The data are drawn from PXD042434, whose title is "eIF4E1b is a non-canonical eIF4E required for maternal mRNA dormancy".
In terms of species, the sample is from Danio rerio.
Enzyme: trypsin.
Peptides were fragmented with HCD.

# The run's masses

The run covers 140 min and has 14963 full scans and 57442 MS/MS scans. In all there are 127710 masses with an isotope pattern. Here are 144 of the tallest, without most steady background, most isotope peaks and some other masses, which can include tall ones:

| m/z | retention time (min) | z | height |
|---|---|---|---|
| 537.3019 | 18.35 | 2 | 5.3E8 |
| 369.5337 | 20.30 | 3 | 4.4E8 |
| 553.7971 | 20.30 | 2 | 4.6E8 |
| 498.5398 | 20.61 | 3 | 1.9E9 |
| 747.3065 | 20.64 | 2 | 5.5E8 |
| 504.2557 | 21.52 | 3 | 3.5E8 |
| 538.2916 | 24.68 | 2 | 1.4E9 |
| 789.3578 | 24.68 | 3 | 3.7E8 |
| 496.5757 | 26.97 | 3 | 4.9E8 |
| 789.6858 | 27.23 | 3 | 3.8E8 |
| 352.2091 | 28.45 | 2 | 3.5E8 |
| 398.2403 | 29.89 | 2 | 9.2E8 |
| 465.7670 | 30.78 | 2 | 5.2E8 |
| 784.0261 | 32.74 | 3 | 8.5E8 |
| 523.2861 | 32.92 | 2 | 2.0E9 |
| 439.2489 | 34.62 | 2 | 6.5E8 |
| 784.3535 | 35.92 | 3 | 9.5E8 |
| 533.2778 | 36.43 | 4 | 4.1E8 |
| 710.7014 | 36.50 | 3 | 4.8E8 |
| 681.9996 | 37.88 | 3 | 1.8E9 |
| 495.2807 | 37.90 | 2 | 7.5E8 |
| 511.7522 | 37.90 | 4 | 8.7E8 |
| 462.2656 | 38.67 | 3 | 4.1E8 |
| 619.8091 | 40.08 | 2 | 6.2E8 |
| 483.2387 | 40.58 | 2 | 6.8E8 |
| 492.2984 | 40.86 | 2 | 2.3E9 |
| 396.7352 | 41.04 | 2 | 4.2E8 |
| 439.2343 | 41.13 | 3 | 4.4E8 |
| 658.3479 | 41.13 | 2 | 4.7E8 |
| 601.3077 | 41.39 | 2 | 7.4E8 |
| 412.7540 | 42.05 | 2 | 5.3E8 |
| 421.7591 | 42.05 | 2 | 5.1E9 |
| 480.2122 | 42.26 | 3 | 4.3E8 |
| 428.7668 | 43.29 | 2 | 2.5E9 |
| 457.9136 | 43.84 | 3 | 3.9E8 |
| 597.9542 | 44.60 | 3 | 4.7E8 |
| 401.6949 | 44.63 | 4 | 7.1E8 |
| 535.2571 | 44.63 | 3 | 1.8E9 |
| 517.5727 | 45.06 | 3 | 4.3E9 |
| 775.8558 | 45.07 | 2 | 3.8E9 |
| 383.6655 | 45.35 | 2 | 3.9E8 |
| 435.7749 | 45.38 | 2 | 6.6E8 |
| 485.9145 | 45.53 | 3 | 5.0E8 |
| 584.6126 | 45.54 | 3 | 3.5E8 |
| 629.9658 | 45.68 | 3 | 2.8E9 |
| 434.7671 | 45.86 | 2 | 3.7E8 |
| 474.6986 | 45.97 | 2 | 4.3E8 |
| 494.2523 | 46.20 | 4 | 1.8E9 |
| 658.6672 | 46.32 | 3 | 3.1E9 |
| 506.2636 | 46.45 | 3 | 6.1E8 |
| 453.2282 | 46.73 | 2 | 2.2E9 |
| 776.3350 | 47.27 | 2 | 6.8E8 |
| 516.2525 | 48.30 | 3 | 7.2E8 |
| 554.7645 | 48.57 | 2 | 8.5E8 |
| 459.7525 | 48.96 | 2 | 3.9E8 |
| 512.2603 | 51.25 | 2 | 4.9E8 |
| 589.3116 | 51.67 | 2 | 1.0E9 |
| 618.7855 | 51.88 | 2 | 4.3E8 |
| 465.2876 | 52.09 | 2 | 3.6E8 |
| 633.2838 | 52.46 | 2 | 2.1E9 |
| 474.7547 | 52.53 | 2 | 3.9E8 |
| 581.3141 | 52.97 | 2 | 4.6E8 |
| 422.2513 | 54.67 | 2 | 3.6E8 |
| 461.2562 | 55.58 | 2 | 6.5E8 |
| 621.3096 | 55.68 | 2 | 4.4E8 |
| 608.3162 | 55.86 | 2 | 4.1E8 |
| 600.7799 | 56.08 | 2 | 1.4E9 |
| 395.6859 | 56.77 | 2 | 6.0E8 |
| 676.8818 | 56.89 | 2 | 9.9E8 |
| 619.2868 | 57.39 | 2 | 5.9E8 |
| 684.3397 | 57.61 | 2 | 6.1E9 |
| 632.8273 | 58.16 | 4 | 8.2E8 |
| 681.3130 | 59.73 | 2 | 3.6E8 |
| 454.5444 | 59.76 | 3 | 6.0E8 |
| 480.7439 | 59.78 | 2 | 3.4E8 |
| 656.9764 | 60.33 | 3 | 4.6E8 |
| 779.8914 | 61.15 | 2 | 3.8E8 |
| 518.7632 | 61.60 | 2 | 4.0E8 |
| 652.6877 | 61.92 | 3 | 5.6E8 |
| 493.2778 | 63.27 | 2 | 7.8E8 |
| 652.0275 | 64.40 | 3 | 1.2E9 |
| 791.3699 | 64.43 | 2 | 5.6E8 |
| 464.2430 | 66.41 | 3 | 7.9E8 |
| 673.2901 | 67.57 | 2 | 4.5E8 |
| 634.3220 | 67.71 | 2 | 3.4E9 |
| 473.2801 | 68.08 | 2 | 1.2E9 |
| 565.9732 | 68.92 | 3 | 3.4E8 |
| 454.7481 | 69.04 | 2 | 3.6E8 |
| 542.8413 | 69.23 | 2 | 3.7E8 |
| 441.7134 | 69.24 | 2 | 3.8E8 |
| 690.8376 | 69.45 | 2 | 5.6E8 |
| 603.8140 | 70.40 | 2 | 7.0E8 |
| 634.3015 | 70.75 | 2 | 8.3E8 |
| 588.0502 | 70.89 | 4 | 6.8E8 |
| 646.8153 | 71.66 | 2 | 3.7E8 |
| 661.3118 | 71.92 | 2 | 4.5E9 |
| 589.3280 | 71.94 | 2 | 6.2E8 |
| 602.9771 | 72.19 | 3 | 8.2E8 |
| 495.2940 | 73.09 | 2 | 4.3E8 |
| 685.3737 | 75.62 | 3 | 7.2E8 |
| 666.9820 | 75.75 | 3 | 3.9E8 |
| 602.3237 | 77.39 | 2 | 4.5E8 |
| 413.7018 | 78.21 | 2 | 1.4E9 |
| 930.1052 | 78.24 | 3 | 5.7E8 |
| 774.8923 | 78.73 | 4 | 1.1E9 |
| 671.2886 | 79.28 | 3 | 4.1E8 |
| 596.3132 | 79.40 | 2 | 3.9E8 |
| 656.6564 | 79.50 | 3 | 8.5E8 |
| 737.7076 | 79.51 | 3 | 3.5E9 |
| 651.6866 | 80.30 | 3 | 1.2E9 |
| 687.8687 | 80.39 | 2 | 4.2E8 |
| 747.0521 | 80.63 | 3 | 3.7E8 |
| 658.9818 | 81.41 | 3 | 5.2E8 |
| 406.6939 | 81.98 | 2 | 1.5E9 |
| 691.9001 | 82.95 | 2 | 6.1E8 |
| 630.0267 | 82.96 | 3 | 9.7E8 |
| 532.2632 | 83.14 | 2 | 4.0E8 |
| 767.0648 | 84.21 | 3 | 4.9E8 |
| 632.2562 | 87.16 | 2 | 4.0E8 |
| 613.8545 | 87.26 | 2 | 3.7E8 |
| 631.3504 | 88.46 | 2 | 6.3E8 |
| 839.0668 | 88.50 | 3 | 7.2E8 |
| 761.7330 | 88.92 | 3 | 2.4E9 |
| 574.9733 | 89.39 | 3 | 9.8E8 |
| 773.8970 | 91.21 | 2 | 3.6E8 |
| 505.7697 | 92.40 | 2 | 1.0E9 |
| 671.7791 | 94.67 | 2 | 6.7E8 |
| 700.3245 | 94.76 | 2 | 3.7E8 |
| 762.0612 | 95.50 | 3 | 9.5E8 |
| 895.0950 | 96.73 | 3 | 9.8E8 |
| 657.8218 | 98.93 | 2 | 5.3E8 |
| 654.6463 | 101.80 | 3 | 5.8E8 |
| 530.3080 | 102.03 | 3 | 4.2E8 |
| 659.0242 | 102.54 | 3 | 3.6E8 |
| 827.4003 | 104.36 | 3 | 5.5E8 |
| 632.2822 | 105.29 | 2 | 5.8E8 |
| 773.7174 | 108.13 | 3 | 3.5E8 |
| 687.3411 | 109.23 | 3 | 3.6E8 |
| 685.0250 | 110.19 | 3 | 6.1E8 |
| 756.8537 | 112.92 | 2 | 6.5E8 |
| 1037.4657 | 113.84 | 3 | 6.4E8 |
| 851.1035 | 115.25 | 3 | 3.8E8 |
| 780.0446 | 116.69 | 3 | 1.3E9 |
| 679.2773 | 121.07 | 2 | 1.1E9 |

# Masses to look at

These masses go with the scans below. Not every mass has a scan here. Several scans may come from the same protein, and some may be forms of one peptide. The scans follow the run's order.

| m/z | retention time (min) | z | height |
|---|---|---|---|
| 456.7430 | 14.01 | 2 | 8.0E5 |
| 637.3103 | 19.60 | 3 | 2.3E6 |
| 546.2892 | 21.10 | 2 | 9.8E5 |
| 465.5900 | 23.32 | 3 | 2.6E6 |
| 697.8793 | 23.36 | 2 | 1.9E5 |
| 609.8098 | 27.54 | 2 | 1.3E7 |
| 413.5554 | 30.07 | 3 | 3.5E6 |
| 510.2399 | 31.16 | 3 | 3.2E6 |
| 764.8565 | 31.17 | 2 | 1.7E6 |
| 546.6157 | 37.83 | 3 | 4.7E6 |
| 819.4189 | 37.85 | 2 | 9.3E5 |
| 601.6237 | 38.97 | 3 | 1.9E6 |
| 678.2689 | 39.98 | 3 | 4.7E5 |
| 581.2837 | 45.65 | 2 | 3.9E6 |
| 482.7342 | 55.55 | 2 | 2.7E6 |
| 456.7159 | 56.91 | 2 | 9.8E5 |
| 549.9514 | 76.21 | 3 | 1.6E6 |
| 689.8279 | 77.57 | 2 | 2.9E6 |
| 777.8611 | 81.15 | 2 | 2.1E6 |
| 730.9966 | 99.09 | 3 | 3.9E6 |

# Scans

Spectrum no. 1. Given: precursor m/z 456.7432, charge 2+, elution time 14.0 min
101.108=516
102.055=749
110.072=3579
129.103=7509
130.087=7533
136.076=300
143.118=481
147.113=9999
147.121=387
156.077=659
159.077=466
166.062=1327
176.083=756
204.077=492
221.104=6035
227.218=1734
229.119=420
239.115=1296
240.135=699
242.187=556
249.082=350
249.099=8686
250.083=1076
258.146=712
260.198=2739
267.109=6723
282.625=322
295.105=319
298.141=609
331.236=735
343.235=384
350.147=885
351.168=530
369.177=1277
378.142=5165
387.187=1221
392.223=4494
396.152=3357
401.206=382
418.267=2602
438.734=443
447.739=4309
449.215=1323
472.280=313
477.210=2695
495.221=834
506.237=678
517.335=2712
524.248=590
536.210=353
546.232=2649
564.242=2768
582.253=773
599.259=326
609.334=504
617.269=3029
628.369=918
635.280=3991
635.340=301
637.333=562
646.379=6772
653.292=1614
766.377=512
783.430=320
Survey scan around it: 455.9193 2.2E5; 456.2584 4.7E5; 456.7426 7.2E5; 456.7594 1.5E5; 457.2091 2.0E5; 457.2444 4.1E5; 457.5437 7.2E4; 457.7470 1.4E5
Proposed sequence: EHEVSALK
ID confidence: almost certain, 99%
From: Sarcolemma associated protein (slmapb, Q7ZVP6)
Interpreted peaks: y1 at 147.113; y2 at 260.198; y3 at 331.236; y4 at 418.267; y5 at 517.335; y6 at 646.379; y7++ at 392.223; b2 at 267.109; b3 at 396.152; b4 at 495.221; b5 at 582.253; b6 at 653.292; b7 at 766.377; y1-H2O at 129.103; y1-NH3 at 130.087; y2-H2O at 242.187; y6-H2O at 628.369; b2-H2O at 249.099; b3-H2O at 378.142; b4-H2O at 477.210; b5-H2O at 564.242; b5-H2O++ at 282.625; b6-H2O at 635.280; a1 at 102.055; a2 at 239.115; parent-H2O++ at 447.739; internal SA at 159.077; internal EV at 229.119; internal VSA-H2O at 240.135; internal VSA at 258.146; internal EVSA at 387.187; immonium K at 101.108; immonium H at 110.072

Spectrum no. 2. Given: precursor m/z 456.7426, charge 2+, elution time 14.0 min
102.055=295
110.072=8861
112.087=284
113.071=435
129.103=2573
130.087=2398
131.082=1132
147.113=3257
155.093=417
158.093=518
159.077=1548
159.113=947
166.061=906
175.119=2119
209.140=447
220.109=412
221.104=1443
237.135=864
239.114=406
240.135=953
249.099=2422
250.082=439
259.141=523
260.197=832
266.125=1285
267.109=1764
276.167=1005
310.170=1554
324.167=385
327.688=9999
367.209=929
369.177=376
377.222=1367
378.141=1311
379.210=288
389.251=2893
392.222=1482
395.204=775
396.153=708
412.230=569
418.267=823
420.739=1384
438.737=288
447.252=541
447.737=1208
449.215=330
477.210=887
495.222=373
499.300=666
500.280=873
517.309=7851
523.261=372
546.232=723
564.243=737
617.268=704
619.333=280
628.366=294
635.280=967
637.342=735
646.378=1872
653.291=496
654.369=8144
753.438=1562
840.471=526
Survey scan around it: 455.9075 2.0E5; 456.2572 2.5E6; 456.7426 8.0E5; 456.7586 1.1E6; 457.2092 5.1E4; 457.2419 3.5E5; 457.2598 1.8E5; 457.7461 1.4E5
Same precursor as scan 1 and at about the same time. Shared peaks include that scan's b3, b4, b6, y1, y2, y4, y6 and y7++.
Proposed sequence: EHEVSALK
ID confidence: almost certain, 99%
From: Sarcolemma associated protein (slmapb, Q7ZVP6)
Interpreted peaks: y1 at 147.113; y2 at 260.197; y4 at 418.267; y6 at 646.378; y7++ at 392.222; b2 at 267.109; b3 at 396.153; b4 at 495.222; b6 at 653.291; y1-H2O at 129.103; y1-NH3 at 130.087; y6-H2O at 628.366; b2-H2O at 249.099; b3-H2O at 378.141; b4-H2O at 477.210; b5-H2O at 564.243; b6-H2O at 635.280; a1 at 102.055; a2 at 239.114; parent-H2O++ at 447.737; immonium H at 110.072
Probable second peptide in the scan: ASVHQLTR (2+), giving b2 at 159.077; y1 at 175.119; y2 at 276.167; y3 at 389.251; b4 at 395.204; y4 at 517.309; b5 at 523.261; y5 at 654.369; y6 at 753.438; y7 at 840.471

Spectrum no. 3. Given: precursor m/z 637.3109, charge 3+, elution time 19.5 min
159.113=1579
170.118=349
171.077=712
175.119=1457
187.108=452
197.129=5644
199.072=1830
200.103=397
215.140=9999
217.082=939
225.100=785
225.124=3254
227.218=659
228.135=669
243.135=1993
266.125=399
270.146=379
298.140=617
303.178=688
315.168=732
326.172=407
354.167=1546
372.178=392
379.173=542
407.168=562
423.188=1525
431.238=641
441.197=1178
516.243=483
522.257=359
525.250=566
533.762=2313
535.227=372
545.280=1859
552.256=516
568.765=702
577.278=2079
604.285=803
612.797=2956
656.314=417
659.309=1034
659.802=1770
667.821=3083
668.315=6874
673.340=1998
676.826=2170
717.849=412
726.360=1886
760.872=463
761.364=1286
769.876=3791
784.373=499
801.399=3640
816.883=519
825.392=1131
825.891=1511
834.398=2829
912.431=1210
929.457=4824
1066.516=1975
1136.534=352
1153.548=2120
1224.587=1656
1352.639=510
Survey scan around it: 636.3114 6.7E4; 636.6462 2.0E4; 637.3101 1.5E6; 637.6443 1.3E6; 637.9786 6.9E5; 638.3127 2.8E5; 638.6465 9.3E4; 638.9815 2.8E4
Proposed sequence: ELESVQASHQQQNQQR
ID confidence: almost certain, 99%
From: Sarcolemma associated protein (slmapb, Q7ZVP6)
Interpreted peaks: y1 at 175.119; y2 at 303.178; y3 at 431.238; y4 at 545.280; y5 at 673.340; y6 at 801.399; y7 at 929.457; y8 at 1066.516; y8++ at 533.762; y9 at 1153.548; y9++ at 577.278; y10 at 1224.587; y10++ at 612.797; y11 at 1352.639; y11++ at 676.826; y12++ at 726.360; y13++ at 769.876; y14++ at 834.398; b2 at 243.135; b3 at 372.178; y5-NH3 at 656.314; y6-NH3 at 784.373; y7-NH3 at 912.431; y8-NH3++ at 525.250; y9-NH3++ at 568.765; y10-NH3++ at 604.285; y11-H2O++ at 667.821; y12-NH3++ at 717.849; y13-H2O++ at 760.872; y13-NH3++ at 761.364; y14-H2O++ at 825.392; y14-NH3++ at 825.891; b2-H2O at 225.124; b3-H2O at 354.167; b4-H2O at 441.197; a2 at 215.140; internal SV-CO at 159.113; internal SV at 187.108; internal ES-H2O at 199.072; internal QA at 200.103; internal ES at 217.082; internal SH at 225.100; internal VQ at 228.135; internal HQ at 266.125; internal SVQ at 315.168

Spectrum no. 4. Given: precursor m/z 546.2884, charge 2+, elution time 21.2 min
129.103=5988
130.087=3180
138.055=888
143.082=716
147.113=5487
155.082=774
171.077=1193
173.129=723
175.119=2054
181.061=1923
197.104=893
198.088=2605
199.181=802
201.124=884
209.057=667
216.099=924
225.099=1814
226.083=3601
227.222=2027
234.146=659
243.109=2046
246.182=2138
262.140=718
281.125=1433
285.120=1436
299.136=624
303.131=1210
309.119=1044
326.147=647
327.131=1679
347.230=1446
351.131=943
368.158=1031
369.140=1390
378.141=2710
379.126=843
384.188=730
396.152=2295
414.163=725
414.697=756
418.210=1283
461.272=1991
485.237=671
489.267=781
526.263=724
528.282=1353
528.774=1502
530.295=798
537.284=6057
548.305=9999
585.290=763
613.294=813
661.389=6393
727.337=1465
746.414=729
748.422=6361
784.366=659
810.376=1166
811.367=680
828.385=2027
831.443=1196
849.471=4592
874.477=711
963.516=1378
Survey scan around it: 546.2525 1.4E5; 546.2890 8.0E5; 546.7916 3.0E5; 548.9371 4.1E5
Proposed sequence: QNTSLSNTVK
ID confidence: almost certain, 99%
From: Sarcolemma associated protein (slmapb, Q7ZVP6)
Interpreted peaks: y1 at 147.113; y2 at 246.182; y3 at 347.230; y4 at 461.272; y5 at 548.305; y6 at 661.389; y7 at 748.422; y8 at 849.471; y9 at 963.516; b2 at 243.109; y1-H2O at 129.103; y1-NH3 at 130.087; y5-H2O at 530.295; b2-H2O at 225.099; b2-NH3 at 226.083; b3-H2O at 326.147; b3-NH3 at 327.131; b4-NH3 at 414.163; b5-H2O at 526.263; b6-H2O at 613.294; b7-H2O at 727.337; b8-H2O at 828.385; parent-H2O++ at 537.284; internal SL-CO at 173.129; internal NT-H2O at 198.088; internal SL at 201.124; internal NT at 216.099; internal NTS-H2O at 285.120; internal NTS at 303.131

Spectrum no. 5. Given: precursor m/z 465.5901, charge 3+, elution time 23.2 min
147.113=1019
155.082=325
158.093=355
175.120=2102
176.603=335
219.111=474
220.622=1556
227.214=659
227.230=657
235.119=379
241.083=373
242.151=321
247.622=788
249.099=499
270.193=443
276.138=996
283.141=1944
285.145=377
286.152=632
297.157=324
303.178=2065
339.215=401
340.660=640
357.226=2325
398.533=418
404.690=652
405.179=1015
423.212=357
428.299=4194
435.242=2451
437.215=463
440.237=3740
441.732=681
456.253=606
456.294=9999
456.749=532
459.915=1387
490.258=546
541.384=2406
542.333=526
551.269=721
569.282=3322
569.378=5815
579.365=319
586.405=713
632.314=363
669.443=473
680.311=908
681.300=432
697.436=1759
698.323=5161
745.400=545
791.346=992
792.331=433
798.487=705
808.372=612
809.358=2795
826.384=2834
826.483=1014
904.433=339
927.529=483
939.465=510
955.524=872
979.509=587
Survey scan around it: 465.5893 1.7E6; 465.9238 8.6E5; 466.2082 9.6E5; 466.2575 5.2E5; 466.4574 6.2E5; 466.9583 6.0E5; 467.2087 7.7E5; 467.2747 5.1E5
Proposed sequence: RLSVLQEEHQR
ID confidence: almost certain, 99%
From: Sarcolemma associated protein (slmapb, Q7ZVP6)
Interpreted peaks: y1 at 175.120; y2 at 303.178; y3 at 440.237; y3++ at 220.622; y4 at 569.282; y4++ at 285.145; y5 at 698.323; y6 at 826.384; y7 at 939.465; b2 at 270.193; b3 at 357.226; b4 at 456.294; b5 at 569.378; b6 at 697.436; b7 at 826.483; b8 at 955.524; y1-NH3 at 158.093; y2-NH3 at 286.152; y3-NH3 at 423.212; y4-H2O at 551.269; y4-H2O++ at 276.138; y5-H2O at 680.311; y5-NH3 at 681.300; y5-H2O++ at 340.660; y6-H2O at 808.372; y6-NH3 at 809.358; y6-H2O++ at 404.690; y6-NH3++ at 405.179; b3-H2O at 339.215; a4 at 428.299; a5 at 541.384; a6 at 669.443; a7 at 798.487; a8 at 927.529; parent-NH3+++ at 459.915; internal LQ at 242.151

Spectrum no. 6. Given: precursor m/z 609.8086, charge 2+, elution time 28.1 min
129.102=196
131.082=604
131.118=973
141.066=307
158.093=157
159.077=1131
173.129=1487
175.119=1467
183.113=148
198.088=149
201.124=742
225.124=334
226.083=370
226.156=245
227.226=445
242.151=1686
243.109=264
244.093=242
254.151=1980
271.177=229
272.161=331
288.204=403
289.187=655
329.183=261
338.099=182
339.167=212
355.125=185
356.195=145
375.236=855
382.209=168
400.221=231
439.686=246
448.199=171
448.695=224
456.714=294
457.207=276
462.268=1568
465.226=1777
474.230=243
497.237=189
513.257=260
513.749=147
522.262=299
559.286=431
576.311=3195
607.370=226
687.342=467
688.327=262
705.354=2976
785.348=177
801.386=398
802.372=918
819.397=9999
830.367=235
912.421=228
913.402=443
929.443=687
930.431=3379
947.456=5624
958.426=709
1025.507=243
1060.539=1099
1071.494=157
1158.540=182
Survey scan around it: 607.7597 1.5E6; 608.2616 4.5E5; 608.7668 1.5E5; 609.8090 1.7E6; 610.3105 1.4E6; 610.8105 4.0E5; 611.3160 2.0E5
Proposed sequence: ASLQNENSSLR
ID confidence: almost certain, 99%
From: Sarcolemma associated protein (slmapb, Q7ZVP6)
Interpreted peaks: y1 at 175.119; y2 at 288.204; y3 at 375.236; y4 at 462.268; y5 at 576.311; y6 at 705.354; y7 at 819.397; y8 at 947.456; y8++ at 474.230; y9 at 1060.539; b2 at 159.077; b3 at 272.161; b4 at 400.221; y1-NH3 at 158.093; y2-NH3 at 271.177; y5-NH3 at 559.286; y6-H2O at 687.342; y6-NH3 at 688.327; y7-H2O at 801.386; y7-NH3 at 802.372; y8-H2O at 929.443; y8-NH3 at 930.431; y8-H2O++ at 465.226; y9-NH3++ at 522.262; b2-H2O at 141.066; b3-H2O at 254.151; b4-H2O at 382.209; b5-NH3 at 497.237; b9-H2O at 913.402; a2 at 131.082; internal SL-CO at 173.129; internal SL-H2O at 183.113; internal SL at 201.124; internal NE-H2O at 226.083; internal LQ at 242.151; internal QN at 243.109; internal NE at 244.093; internal SLQ at 329.183; internal LQN at 356.195

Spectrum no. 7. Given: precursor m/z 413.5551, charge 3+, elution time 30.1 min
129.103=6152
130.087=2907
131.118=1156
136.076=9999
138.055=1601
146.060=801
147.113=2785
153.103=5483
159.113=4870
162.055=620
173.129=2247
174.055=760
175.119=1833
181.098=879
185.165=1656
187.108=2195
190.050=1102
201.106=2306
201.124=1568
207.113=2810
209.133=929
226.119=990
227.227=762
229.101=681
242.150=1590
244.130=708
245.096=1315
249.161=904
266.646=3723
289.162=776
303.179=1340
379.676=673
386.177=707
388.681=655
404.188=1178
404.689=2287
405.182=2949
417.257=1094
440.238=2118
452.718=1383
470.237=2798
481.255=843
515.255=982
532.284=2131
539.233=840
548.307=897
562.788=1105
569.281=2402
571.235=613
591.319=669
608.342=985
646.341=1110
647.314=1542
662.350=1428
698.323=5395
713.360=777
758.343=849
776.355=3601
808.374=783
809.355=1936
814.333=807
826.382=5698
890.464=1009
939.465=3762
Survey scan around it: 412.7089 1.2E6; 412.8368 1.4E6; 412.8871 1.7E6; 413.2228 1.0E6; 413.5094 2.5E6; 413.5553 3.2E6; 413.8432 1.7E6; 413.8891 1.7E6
Compared with scan 5, the neutral mass is about 156.11 Da lighter. The peaks in common include scan 5's y1, y2, y3, y4, y5, y6 and y7. Moved by the same mass: that scan's b3 to 201.124 (b2 here).
Proposed sequence: LSVLQEEHQR
ID confidence: almost certain, 99%
From: Sarcolemma associated protein (slmapb, Q7ZVP6)
Interpreted peaks: y1 at 175.119; y2 at 303.179; y3 at 440.238; y4 at 569.281; y5 at 698.323; y6 at 826.382; y7 at 939.465; y7++ at 470.237; b2 at 201.124; y6-H2O at 808.374; y6-NH3 at 809.355; y6-H2O++ at 404.689; y6-NH3++ at 405.182; a2 at 173.129

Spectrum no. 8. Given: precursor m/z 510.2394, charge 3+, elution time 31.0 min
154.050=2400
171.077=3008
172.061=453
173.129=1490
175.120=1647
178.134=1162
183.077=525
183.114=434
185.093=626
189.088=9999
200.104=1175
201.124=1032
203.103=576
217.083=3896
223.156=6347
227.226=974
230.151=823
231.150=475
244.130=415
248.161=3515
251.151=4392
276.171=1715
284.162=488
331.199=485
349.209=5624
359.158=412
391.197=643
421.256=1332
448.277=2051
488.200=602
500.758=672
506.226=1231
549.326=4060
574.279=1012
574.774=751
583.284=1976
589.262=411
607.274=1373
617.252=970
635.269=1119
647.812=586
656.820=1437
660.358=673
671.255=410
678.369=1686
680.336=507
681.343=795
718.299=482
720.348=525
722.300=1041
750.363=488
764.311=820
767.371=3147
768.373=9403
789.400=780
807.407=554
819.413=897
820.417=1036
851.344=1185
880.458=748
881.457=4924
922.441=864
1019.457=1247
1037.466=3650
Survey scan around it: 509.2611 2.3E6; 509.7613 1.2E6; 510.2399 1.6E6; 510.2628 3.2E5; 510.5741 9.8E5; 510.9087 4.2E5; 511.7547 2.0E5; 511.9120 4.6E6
Proposed sequence: SEFKDDEETVTTK
ID confidence: almost certain, 99%
From: Clathrin interactor 1a (clint1a, Q6DRL7)
Interpreted peaks: y2 at 248.161; y3 at 349.209; y4 at 448.277; y5 at 549.326; y6 at 678.369; y7 at 807.407; y8 at 922.441; y9 at 1037.466; y10++ at 583.284; y11++ at 656.820; b2 at 217.083; b5 at 607.274; b6 at 722.300; b7 at 851.344; y2-H2O at 230.151; y3-H2O at 331.199; y6-H2O at 660.358; y7-H2O at 789.400; y9-H2O at 1019.457; y10-H2O++ at 574.279; y10-NH3++ at 574.774; y11-H2O++ at 647.812; b5-H2O at 589.262; a2 at 189.088; internal TV-CO at 173.129; internal TV-H2O at 183.114; internal TT-H2O at 185.093; internal TV at 201.124; internal TT at 203.103; internal KD at 244.130; internal FK at 276.171; internal KDD at 359.158; internal FKD at 391.197; internal KDDE at 488.200; internal FKDD at 506.226
Probable second peptide in the scan: HLSSGDFVR (2+), giving y1 at 175.120; b2 at 251.151; y3 at 421.256; y6 at 680.336; y7 at 767.371; y8 at 880.458

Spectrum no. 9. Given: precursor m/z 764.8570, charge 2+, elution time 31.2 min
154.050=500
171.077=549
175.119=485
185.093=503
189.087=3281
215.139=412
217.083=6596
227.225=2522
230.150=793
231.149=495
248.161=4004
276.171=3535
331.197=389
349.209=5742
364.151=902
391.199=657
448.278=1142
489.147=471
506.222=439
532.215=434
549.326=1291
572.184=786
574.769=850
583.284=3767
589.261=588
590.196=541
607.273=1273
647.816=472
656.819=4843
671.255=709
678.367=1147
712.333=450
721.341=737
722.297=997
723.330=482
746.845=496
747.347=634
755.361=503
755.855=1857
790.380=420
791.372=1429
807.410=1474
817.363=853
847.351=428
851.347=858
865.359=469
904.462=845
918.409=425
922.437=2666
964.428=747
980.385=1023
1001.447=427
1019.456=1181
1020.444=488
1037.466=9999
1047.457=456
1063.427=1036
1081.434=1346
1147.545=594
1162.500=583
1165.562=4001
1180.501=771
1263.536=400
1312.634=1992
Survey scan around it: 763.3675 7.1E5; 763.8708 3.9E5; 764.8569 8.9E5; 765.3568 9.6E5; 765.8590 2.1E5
The same neutral mass as scan 8, in a different charge state and at about the same time. The peaks in common include scan 8's y4, y5, y6, y7, y8, y9, y10++ and y11++.
Proposed sequence: SEFKDDEETVTTK
ID confidence: almost certain, 99%
From: Clathrin interactor 1a (clint1a, Q6DRL7)
Interpreted peaks: y2 at 248.161; y3 at 349.209; y4 at 448.278; y5 at 549.326; y6 at 678.367; y7 at 807.410; y8 at 922.437; y9 at 1037.466; y10 at 1165.562; y10++ at 583.284; y11 at 1312.634; y11++ at 656.819; y12++ at 721.341; b2 at 217.083; b3 at 364.151; b5 at 607.273; b6 at 722.297; b7 at 851.347; b8 at 980.385; b9 at 1081.434; b10 at 1180.501; y2-H2O at 230.150; y3-H2O at 331.197; y7-NH3 at 790.380; y9-H2O at 1019.456; y9-NH3 at 1020.444; y10-H2O at 1147.545; y10-NH3++ at 574.769; y11-H2O++ at 647.816; y12-H2O++ at 712.333; b5-H2O at 589.261; b9-H2O at 1063.427; b9-H2O++ at 532.215; b10-H2O at 1162.500; b11-H2O at 1263.536; a2 at 189.087; parent-H2O++ at 755.855; internal FK at 276.171; internal FKD at 391.199; internal DDEE at 489.147; internal FKDD at 506.222

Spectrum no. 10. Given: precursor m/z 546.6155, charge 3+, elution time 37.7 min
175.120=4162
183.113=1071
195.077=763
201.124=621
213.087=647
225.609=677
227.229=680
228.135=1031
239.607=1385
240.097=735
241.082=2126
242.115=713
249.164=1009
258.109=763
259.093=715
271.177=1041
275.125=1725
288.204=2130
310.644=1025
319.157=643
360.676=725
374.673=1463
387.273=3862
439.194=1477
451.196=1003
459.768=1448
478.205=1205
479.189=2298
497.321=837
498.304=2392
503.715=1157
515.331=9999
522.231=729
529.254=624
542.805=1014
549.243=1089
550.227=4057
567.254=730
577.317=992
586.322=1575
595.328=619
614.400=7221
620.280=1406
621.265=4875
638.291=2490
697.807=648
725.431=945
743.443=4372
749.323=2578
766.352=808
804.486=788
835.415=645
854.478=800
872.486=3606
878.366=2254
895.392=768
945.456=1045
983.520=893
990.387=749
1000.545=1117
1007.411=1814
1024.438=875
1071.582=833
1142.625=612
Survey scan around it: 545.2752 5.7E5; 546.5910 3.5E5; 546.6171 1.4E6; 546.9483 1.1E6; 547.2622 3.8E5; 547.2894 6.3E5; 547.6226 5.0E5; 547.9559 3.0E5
Proposed sequence: QETHAAQEEVQVLR
ID confidence: almost certain, 99%
From: Sarcolemma associated protein (slmapb, Q7ZVP6)
Interpreted peaks: y1 at 175.120; y2 at 288.204; y3 at 387.273; y4 at 515.331; y5 at 614.400; y6 at 743.443; y7 at 872.486; y8 at 1000.545; y9 at 1071.582; y10 at 1142.625; b2 at 258.109; b5 at 567.254; b6 at 638.291; b7 at 766.352; b8 at 895.392; b9 at 1024.438; y2-NH3 at 271.177; y4-H2O at 497.321; y4-NH3 at 498.304; y6-H2O at 725.431; y7-H2O at 854.478; y8-NH3 at 983.520; b2-H2O at 240.097; b2-NH3 at 241.082; b4-H2O at 478.205; b4-NH3 at 479.189; b4-H2O++ at 239.607; b5-H2O at 549.243; b5-NH3 at 550.227; b5-H2O++ at 275.125; b6-H2O at 620.280; b6-NH3 at 621.265; b6-H2O++ at 310.644; b7-NH3 at 749.323; b7-H2O++ at 374.673; b8-NH3 at 878.366; b8-H2O++ at 439.194; b9-NH3 at 1007.411; b9-H2O++ at 503.715; internal VQ at 228.135; internal EE at 259.093

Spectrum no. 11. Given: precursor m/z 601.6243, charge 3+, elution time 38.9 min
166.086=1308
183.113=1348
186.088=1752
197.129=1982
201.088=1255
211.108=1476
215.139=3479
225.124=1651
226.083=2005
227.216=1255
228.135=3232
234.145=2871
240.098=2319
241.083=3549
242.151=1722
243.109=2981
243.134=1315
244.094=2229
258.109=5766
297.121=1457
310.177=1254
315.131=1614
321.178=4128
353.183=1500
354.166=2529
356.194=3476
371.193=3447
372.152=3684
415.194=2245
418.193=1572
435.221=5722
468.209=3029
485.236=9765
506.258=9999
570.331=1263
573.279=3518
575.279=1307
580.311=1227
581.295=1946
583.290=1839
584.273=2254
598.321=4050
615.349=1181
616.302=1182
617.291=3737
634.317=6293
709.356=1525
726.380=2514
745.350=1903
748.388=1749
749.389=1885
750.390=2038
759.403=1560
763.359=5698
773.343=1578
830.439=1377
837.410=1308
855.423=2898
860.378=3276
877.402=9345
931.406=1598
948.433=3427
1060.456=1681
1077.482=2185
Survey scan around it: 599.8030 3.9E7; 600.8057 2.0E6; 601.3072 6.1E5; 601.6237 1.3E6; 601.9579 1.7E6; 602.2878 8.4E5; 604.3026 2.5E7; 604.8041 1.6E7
Proposed sequence: LNQELQEANEQANSSK
ID confidence: almost certain, 99%
From: Sarcolemma associated protein (slmapb, Q7ZVP6)
Interpreted peaks: y2 at 234.145; y3 at 321.178; y4 at 435.221; y5 at 506.258; y6 at 634.317; y7 at 763.359; y8 at 877.402; y9 at 948.433; y10 at 1077.482; b2 at 228.135; b3 at 356.194; b4 at 485.236; b5 at 598.321; b6 at 726.380; b7 at 855.423; y4-NH3 at 418.193; y6-H2O at 616.302; y6-NH3 at 617.291; y7-H2O at 745.350; y8-NH3 at 860.378; y9-NH3 at 931.406; y10-NH3 at 1060.456; b2-NH3 at 211.108; b4-NH3 at 468.209; b5-H2O at 580.311; b5-NH3 at 581.295; b6-NH3 at 709.356; b7-H2O at 837.410; internal AN at 186.088; internal EA at 201.088; internal EL-CO at 215.139; internal EL-H2O at 225.124; internal NE-H2O at 226.083; internal QE-H2O at 240.098; internal LQ at 242.151; internal NQ at 243.109; internal EL at 243.134; internal NE at 244.094; internal QE at 258.109; internal EAN-H2O at 297.121; internal EAN at 315.131; internal QEL-H2O at 353.183; internal QEL at 371.193; internal NQE at 372.152

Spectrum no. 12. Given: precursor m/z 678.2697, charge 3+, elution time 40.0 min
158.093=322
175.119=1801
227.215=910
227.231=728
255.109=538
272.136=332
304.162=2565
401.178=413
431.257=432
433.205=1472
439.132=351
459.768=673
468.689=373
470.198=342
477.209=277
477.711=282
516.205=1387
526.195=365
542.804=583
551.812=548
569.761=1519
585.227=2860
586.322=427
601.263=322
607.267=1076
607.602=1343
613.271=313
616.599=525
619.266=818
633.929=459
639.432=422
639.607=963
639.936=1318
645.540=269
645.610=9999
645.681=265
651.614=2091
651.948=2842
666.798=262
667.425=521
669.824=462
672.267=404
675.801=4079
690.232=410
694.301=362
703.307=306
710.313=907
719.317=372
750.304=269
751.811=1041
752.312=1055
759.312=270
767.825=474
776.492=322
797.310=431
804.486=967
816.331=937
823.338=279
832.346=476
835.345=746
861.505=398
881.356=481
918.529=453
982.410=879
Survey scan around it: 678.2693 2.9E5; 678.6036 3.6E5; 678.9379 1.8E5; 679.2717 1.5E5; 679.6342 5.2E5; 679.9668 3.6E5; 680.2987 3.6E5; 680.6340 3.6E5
Proposed sequence: DREDS(+79.97)PDRFSEADEER
ID confidence: almost certain, 99%
From: Clathrin interactor 1a (clint1a, Q6DRL7)
Interpreted peaks: y1 at 175.119; y2 at 304.162; y3 at 433.205; y5 at 619.266; y7 at 835.345; y8 at 982.410; y9++ at 569.761; y11++ at 675.801; b2 at 272.136; b3 at 401.178; b4 at 516.205; b8++ at 526.195; y1-NH3 at 158.093; y5-H2O at 601.263; y11-H2O++ at 666.798; y12-H3PO4++ at 710.313; y13-H3PO4++ at 767.825; y14-H3PO4++ at 832.346; b2-NH3 at 255.109; b5-H3PO4 at 585.227; b7-H3PO4 at 797.310; b8-H3PO4++ at 477.209; b12-H3PO4++ at 694.301; b13-H3PO4++ at 751.811; b14-H3PO4++ at 816.331; parent-H3PO4+++ at 645.610; parent-H2O+++ at 672.267; b8-H3PO4++ 13C at 477.711; b13-H3PO4++ 13C at 752.312

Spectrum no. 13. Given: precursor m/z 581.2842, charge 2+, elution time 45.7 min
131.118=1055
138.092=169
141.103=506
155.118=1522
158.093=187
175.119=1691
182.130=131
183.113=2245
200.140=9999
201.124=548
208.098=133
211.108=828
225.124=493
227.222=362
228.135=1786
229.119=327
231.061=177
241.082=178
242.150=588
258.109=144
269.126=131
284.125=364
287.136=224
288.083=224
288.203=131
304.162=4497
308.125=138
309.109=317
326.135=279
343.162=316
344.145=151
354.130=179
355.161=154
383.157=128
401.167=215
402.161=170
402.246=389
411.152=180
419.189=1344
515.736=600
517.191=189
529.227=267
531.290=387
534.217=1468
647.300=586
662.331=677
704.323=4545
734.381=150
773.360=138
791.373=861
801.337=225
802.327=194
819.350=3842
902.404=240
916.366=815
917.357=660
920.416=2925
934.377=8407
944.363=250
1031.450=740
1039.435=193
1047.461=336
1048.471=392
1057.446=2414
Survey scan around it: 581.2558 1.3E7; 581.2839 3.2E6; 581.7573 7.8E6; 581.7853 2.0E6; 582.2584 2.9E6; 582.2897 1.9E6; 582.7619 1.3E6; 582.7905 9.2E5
Proposed sequence: LQEEMENLR
ID confidence: almost certain, 99%
From: Sarcolemma associated protein (slmapb, Q7ZVP6)
Interpreted peaks: y1 at 175.119; y2 at 288.203; y3 at 402.246; y4 at 531.290; y5 at 662.331; y6 at 791.373; y7 at 920.416; y8 at 1048.471; b2 at 242.150; y1-NH3 at 158.093; y6-H2O at 773.360; y7-H2O at 902.404; y8-NH3 at 1031.450; y8-H2O++ at 515.736; b2-NH3 at 225.124
Probable second peptide in the scan: NLDDGLDDER (2+), giving b2 at 228.135; y2 at 304.162; b3 at 343.162; y3 at 419.189; y4 at 534.217; y5 at 647.300; y6 at 704.323; y7 at 819.350; y8 at 934.377; y9 at 1047.461

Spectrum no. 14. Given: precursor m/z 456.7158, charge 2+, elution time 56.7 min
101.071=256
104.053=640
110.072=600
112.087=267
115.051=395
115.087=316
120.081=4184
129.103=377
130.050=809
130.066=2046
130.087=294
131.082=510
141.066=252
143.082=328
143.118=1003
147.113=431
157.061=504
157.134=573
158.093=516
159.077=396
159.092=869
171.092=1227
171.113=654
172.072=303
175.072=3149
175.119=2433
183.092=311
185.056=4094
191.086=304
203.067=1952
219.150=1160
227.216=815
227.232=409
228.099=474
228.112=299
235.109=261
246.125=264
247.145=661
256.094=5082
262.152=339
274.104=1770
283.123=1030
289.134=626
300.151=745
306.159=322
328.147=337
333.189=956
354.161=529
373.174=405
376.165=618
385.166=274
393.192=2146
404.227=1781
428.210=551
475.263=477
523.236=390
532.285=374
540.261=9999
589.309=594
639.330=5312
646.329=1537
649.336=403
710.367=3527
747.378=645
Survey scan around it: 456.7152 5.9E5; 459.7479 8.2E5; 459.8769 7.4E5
Proposed sequence: DSAVFSMR
ID confidence: almost certain, 99%
From: Sarcolemma associated protein (slmapb, Q7ZVP6)
Interpreted peaks: y1 at 175.119; y2 at 306.159; y3 at 393.192; y4 at 540.261; y5 at 639.330; y6 at 710.367; b2 at 203.067; b3 at 274.104; b4 at 373.174; y1-NH3 at 158.093; y2-NH3 at 289.134; y3-NH3 at 376.165; y4-NH3 at 523.236; b2-H2O at 185.056; b3-H2O at 256.094; a2 at 175.072; internal SA-CO at 131.082; internal SA-H2O at 141.066; internal AV-CO at 143.118; internal SA at 159.077; internal AV at 171.113; internal FS at 235.109; immonium M at 104.053; immonium R-NH3 at 112.087; immonium F at 120.081
Probable second peptide in the scan: VFTSWTGGGAAASR (3+), giving b2 at 247.145; y2 at 262.152; y3 at 333.189; y4 at 404.227; y5 at 475.263; y6 at 532.285; y7 at 589.309; y8 at 646.329; y9 at 747.378

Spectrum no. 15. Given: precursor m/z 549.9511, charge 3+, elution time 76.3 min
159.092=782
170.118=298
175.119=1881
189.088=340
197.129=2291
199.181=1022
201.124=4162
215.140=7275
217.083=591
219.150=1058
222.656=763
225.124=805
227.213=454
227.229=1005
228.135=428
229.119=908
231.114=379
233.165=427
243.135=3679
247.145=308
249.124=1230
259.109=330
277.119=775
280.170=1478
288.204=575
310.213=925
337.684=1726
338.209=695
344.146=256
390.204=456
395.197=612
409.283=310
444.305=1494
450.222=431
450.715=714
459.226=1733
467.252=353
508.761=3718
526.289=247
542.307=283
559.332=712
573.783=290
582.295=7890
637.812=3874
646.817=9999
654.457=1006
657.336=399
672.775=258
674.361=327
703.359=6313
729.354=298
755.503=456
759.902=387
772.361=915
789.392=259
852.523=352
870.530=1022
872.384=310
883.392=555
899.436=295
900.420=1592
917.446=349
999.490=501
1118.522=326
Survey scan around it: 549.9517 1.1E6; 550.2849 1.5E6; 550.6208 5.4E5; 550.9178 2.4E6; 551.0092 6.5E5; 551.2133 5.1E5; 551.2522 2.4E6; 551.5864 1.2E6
Proposed sequence: ELIEFVQDDDRLR
ID confidence: almost certain, 99%
From: Clathrin interactor 1a (clint1a, Q6DRL7)
Interpreted peaks: y1 at 175.119; y2 at 288.204; y3 at 444.305; y3++ at 222.656; y4 at 559.332; y4++ at 280.170; y5 at 674.361; y5++ at 337.684; y6 at 789.392; y6++ at 395.197; y7 at 917.446; y7++ at 459.226; y8++ at 508.761; y9++ at 582.295; y10++ at 646.817; y11++ at 703.359; y12++ at 759.902; b2 at 243.135; y4-NH3 at 542.307; y5-NH3 at 657.336; y6-NH3 at 772.361; y7-H2O at 899.436; y7-NH3 at 900.420; y7-H2O++ at 450.222; y7-NH3++ at 450.715; y8-NH3 at 999.490; y9-NH3++ at 573.783; y10-H2O++ at 637.812; b2-H2O at 225.124; b3-H2O at 338.209; b4-H2O at 467.252; a2 at 215.140; internal FV-CO at 219.150; internal VQ at 228.135; internal FV at 247.145; internal EF-CO at 249.124; internal EF-H2O at 259.109; internal EF at 277.119; internal IEF at 390.204
Probable second peptide in the scan: DLDTPVLVVK (2+), giving b2 at 229.119; b3 at 344.146; y6 at 654.457; y7 at 755.503; y8 at 870.530

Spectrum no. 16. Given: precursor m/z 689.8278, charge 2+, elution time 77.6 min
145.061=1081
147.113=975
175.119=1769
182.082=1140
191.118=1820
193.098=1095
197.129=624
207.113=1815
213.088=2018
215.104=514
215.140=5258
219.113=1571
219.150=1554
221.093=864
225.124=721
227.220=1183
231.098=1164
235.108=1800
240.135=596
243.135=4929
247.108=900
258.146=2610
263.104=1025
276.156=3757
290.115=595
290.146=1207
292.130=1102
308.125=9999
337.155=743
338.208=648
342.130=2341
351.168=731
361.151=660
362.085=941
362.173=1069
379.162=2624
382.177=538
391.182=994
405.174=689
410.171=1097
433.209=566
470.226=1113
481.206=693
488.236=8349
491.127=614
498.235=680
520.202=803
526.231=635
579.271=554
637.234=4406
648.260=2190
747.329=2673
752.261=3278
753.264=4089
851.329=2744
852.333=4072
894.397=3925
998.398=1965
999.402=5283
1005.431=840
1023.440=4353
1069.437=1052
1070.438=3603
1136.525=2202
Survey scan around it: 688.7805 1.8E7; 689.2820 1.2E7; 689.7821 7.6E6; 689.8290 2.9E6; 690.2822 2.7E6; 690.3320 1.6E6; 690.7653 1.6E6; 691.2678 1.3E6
Relative to scan 15, the neutral mass is about 269.19 Da lighter. The peaks in common include that scan's b2 and y1. Shifted by that mass: that scan's y4 to 290.146 (y2 here), y5 to 405.174 (y3 here), y6 to 520.202 (y4 here), y7 to 648.260 (y5 here).
Proposed sequence: ELIEFVQDDDR
ID confidence: almost certain, 99%
From: Clathrin interactor 1a (clint1a, Q6DRL7)
Interpreted peaks: y1 at 175.119; y2 at 290.146; y3 at 405.174; y4 at 520.202; y5 at 648.260; y6 at 747.329; y7 at 894.397; y8 at 1023.440; y9 at 1136.525; b2 at 243.135; y8-H2O at 1005.431; b2-H2O at 225.124; b3-H2O at 338.208; a2 at 215.140

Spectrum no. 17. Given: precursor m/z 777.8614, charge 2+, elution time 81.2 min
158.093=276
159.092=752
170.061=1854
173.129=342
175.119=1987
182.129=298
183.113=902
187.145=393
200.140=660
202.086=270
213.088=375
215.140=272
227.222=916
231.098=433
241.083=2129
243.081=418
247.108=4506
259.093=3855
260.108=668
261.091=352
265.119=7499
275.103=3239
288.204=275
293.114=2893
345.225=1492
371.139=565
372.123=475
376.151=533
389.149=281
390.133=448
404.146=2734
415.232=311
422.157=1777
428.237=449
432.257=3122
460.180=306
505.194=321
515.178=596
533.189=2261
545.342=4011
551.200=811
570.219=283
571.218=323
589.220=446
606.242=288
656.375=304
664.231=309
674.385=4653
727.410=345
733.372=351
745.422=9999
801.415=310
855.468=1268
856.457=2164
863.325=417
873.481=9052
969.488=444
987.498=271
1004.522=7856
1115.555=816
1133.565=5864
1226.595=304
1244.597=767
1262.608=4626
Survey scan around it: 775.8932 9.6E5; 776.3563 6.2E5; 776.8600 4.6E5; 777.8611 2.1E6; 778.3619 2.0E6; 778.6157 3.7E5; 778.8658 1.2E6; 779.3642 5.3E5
Proposed sequence: EYEEMQAELSGLR
ID confidence: almost certain, 99%
From: Sarcolemma associated protein (slmapb, Q7ZVP6)
Interpreted peaks: y1 at 175.119; y2 at 288.204; y3 at 345.225; y4 at 432.257; y5 at 545.342; y6 at 674.385; y7 at 745.422; y8 at 873.481; y9 at 1004.522; y10 at 1133.565; y11 at 1262.608; b2 at 293.114; b3 at 422.157; b4 at 551.200; y1-NH3 at 158.093; y4-NH3 at 415.232; y6-H2O at 656.375; y7-H2O at 727.410; y8-H2O at 855.468; y8-NH3 at 856.457; y8-H2O++ at 428.237; y9-NH3 at 987.498; y10-H2O at 1115.555; y11-H2O at 1244.597; b2-H2O at 275.103; b3-H2O at 404.146; b4-H2O at 533.189; b5-H2O at 664.231; b7-H2O at 863.325; a2 at 265.119; internal EE-CO at 231.098; internal EE-H2O at 241.083; internal EM-H2O at 243.081; internal EE at 259.093; internal MQ at 260.108; internal EM at 261.091; internal EMQ-H2O at 371.139; internal EEM-H2O at 372.123; internal EMQ at 389.149; internal EEM at 390.133

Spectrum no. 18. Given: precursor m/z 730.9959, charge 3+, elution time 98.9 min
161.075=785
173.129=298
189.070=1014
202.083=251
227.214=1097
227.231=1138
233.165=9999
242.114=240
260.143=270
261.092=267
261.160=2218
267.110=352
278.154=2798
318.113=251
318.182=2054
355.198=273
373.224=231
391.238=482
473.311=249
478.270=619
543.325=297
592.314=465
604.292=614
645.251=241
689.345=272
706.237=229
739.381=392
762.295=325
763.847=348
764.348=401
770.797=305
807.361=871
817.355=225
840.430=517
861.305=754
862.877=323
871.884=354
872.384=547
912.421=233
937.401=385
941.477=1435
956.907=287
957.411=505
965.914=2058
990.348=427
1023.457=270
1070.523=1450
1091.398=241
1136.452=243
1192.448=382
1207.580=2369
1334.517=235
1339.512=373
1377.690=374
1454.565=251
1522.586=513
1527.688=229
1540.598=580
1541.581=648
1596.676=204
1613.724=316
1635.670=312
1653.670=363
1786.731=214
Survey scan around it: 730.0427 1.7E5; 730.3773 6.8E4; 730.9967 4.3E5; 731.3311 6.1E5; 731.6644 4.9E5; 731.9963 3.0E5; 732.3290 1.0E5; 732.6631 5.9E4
Proposed sequence: no confident match

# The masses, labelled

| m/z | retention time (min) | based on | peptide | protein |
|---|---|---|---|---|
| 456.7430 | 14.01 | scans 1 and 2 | EHEVSALK | slmapb |
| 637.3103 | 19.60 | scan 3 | ELESVQASHQQQNQQR | slmapb |
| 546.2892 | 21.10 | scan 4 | QNTSLSNTVK | slmapb |
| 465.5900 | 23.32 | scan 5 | RLSVLQEEHQR | slmapb |
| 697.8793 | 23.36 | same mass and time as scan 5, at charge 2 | RLSVLQEEHQR | slmapb |
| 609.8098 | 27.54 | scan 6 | ASLQNENSSLR | slmapb |
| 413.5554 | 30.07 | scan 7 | LSVLQEEHQR | slmapb |
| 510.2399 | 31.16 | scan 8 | SEFKDDEETVTTK | clint1a |
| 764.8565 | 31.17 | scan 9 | SEFKDDEETVTTK | clint1a |
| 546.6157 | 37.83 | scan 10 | QETHAAQEEVQVLR | slmapb |
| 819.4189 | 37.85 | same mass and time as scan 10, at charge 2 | QETHAAQEEVQVLR | slmapb |
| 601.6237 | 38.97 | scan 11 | LNQELQEANEQANSSK | slmapb |
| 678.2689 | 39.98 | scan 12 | DREDS(+79.97)PDRFSEADEER | clint1a |
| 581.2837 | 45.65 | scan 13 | LQEEMENLR | slmapb |
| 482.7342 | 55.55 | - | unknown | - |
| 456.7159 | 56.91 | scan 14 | DSAVFSMR | slmapb |
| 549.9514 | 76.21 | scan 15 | ELIEFVQDDDRLR | clint1a |
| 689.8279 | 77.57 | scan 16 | ELIEFVQDDDR | clint1a |
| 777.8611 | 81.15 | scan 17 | EYEEMQAELSGLR | slmapb |
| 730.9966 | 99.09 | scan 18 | unknown | - |

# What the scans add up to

- Scans 1, 2, 3, 4, 5, 6, 7, 10, 11, 13, 14 and 17: 11 peptides of Sarcolemma associated protein (slmapb, Q7ZVP6). These scans cover residues 37-52, 90-98, 102-123, 134-141, 164-179, 223-233, 256-265, 277-287 and 305-317 of its 376 residues.
- Scans 8, 9, 12, 15 and 16: 4 peptides of Clathrin interactor 1a (clint1a, Q6DRL7). These scans cover residues 134-146, 225-240 and 251-263 of its 633 residues.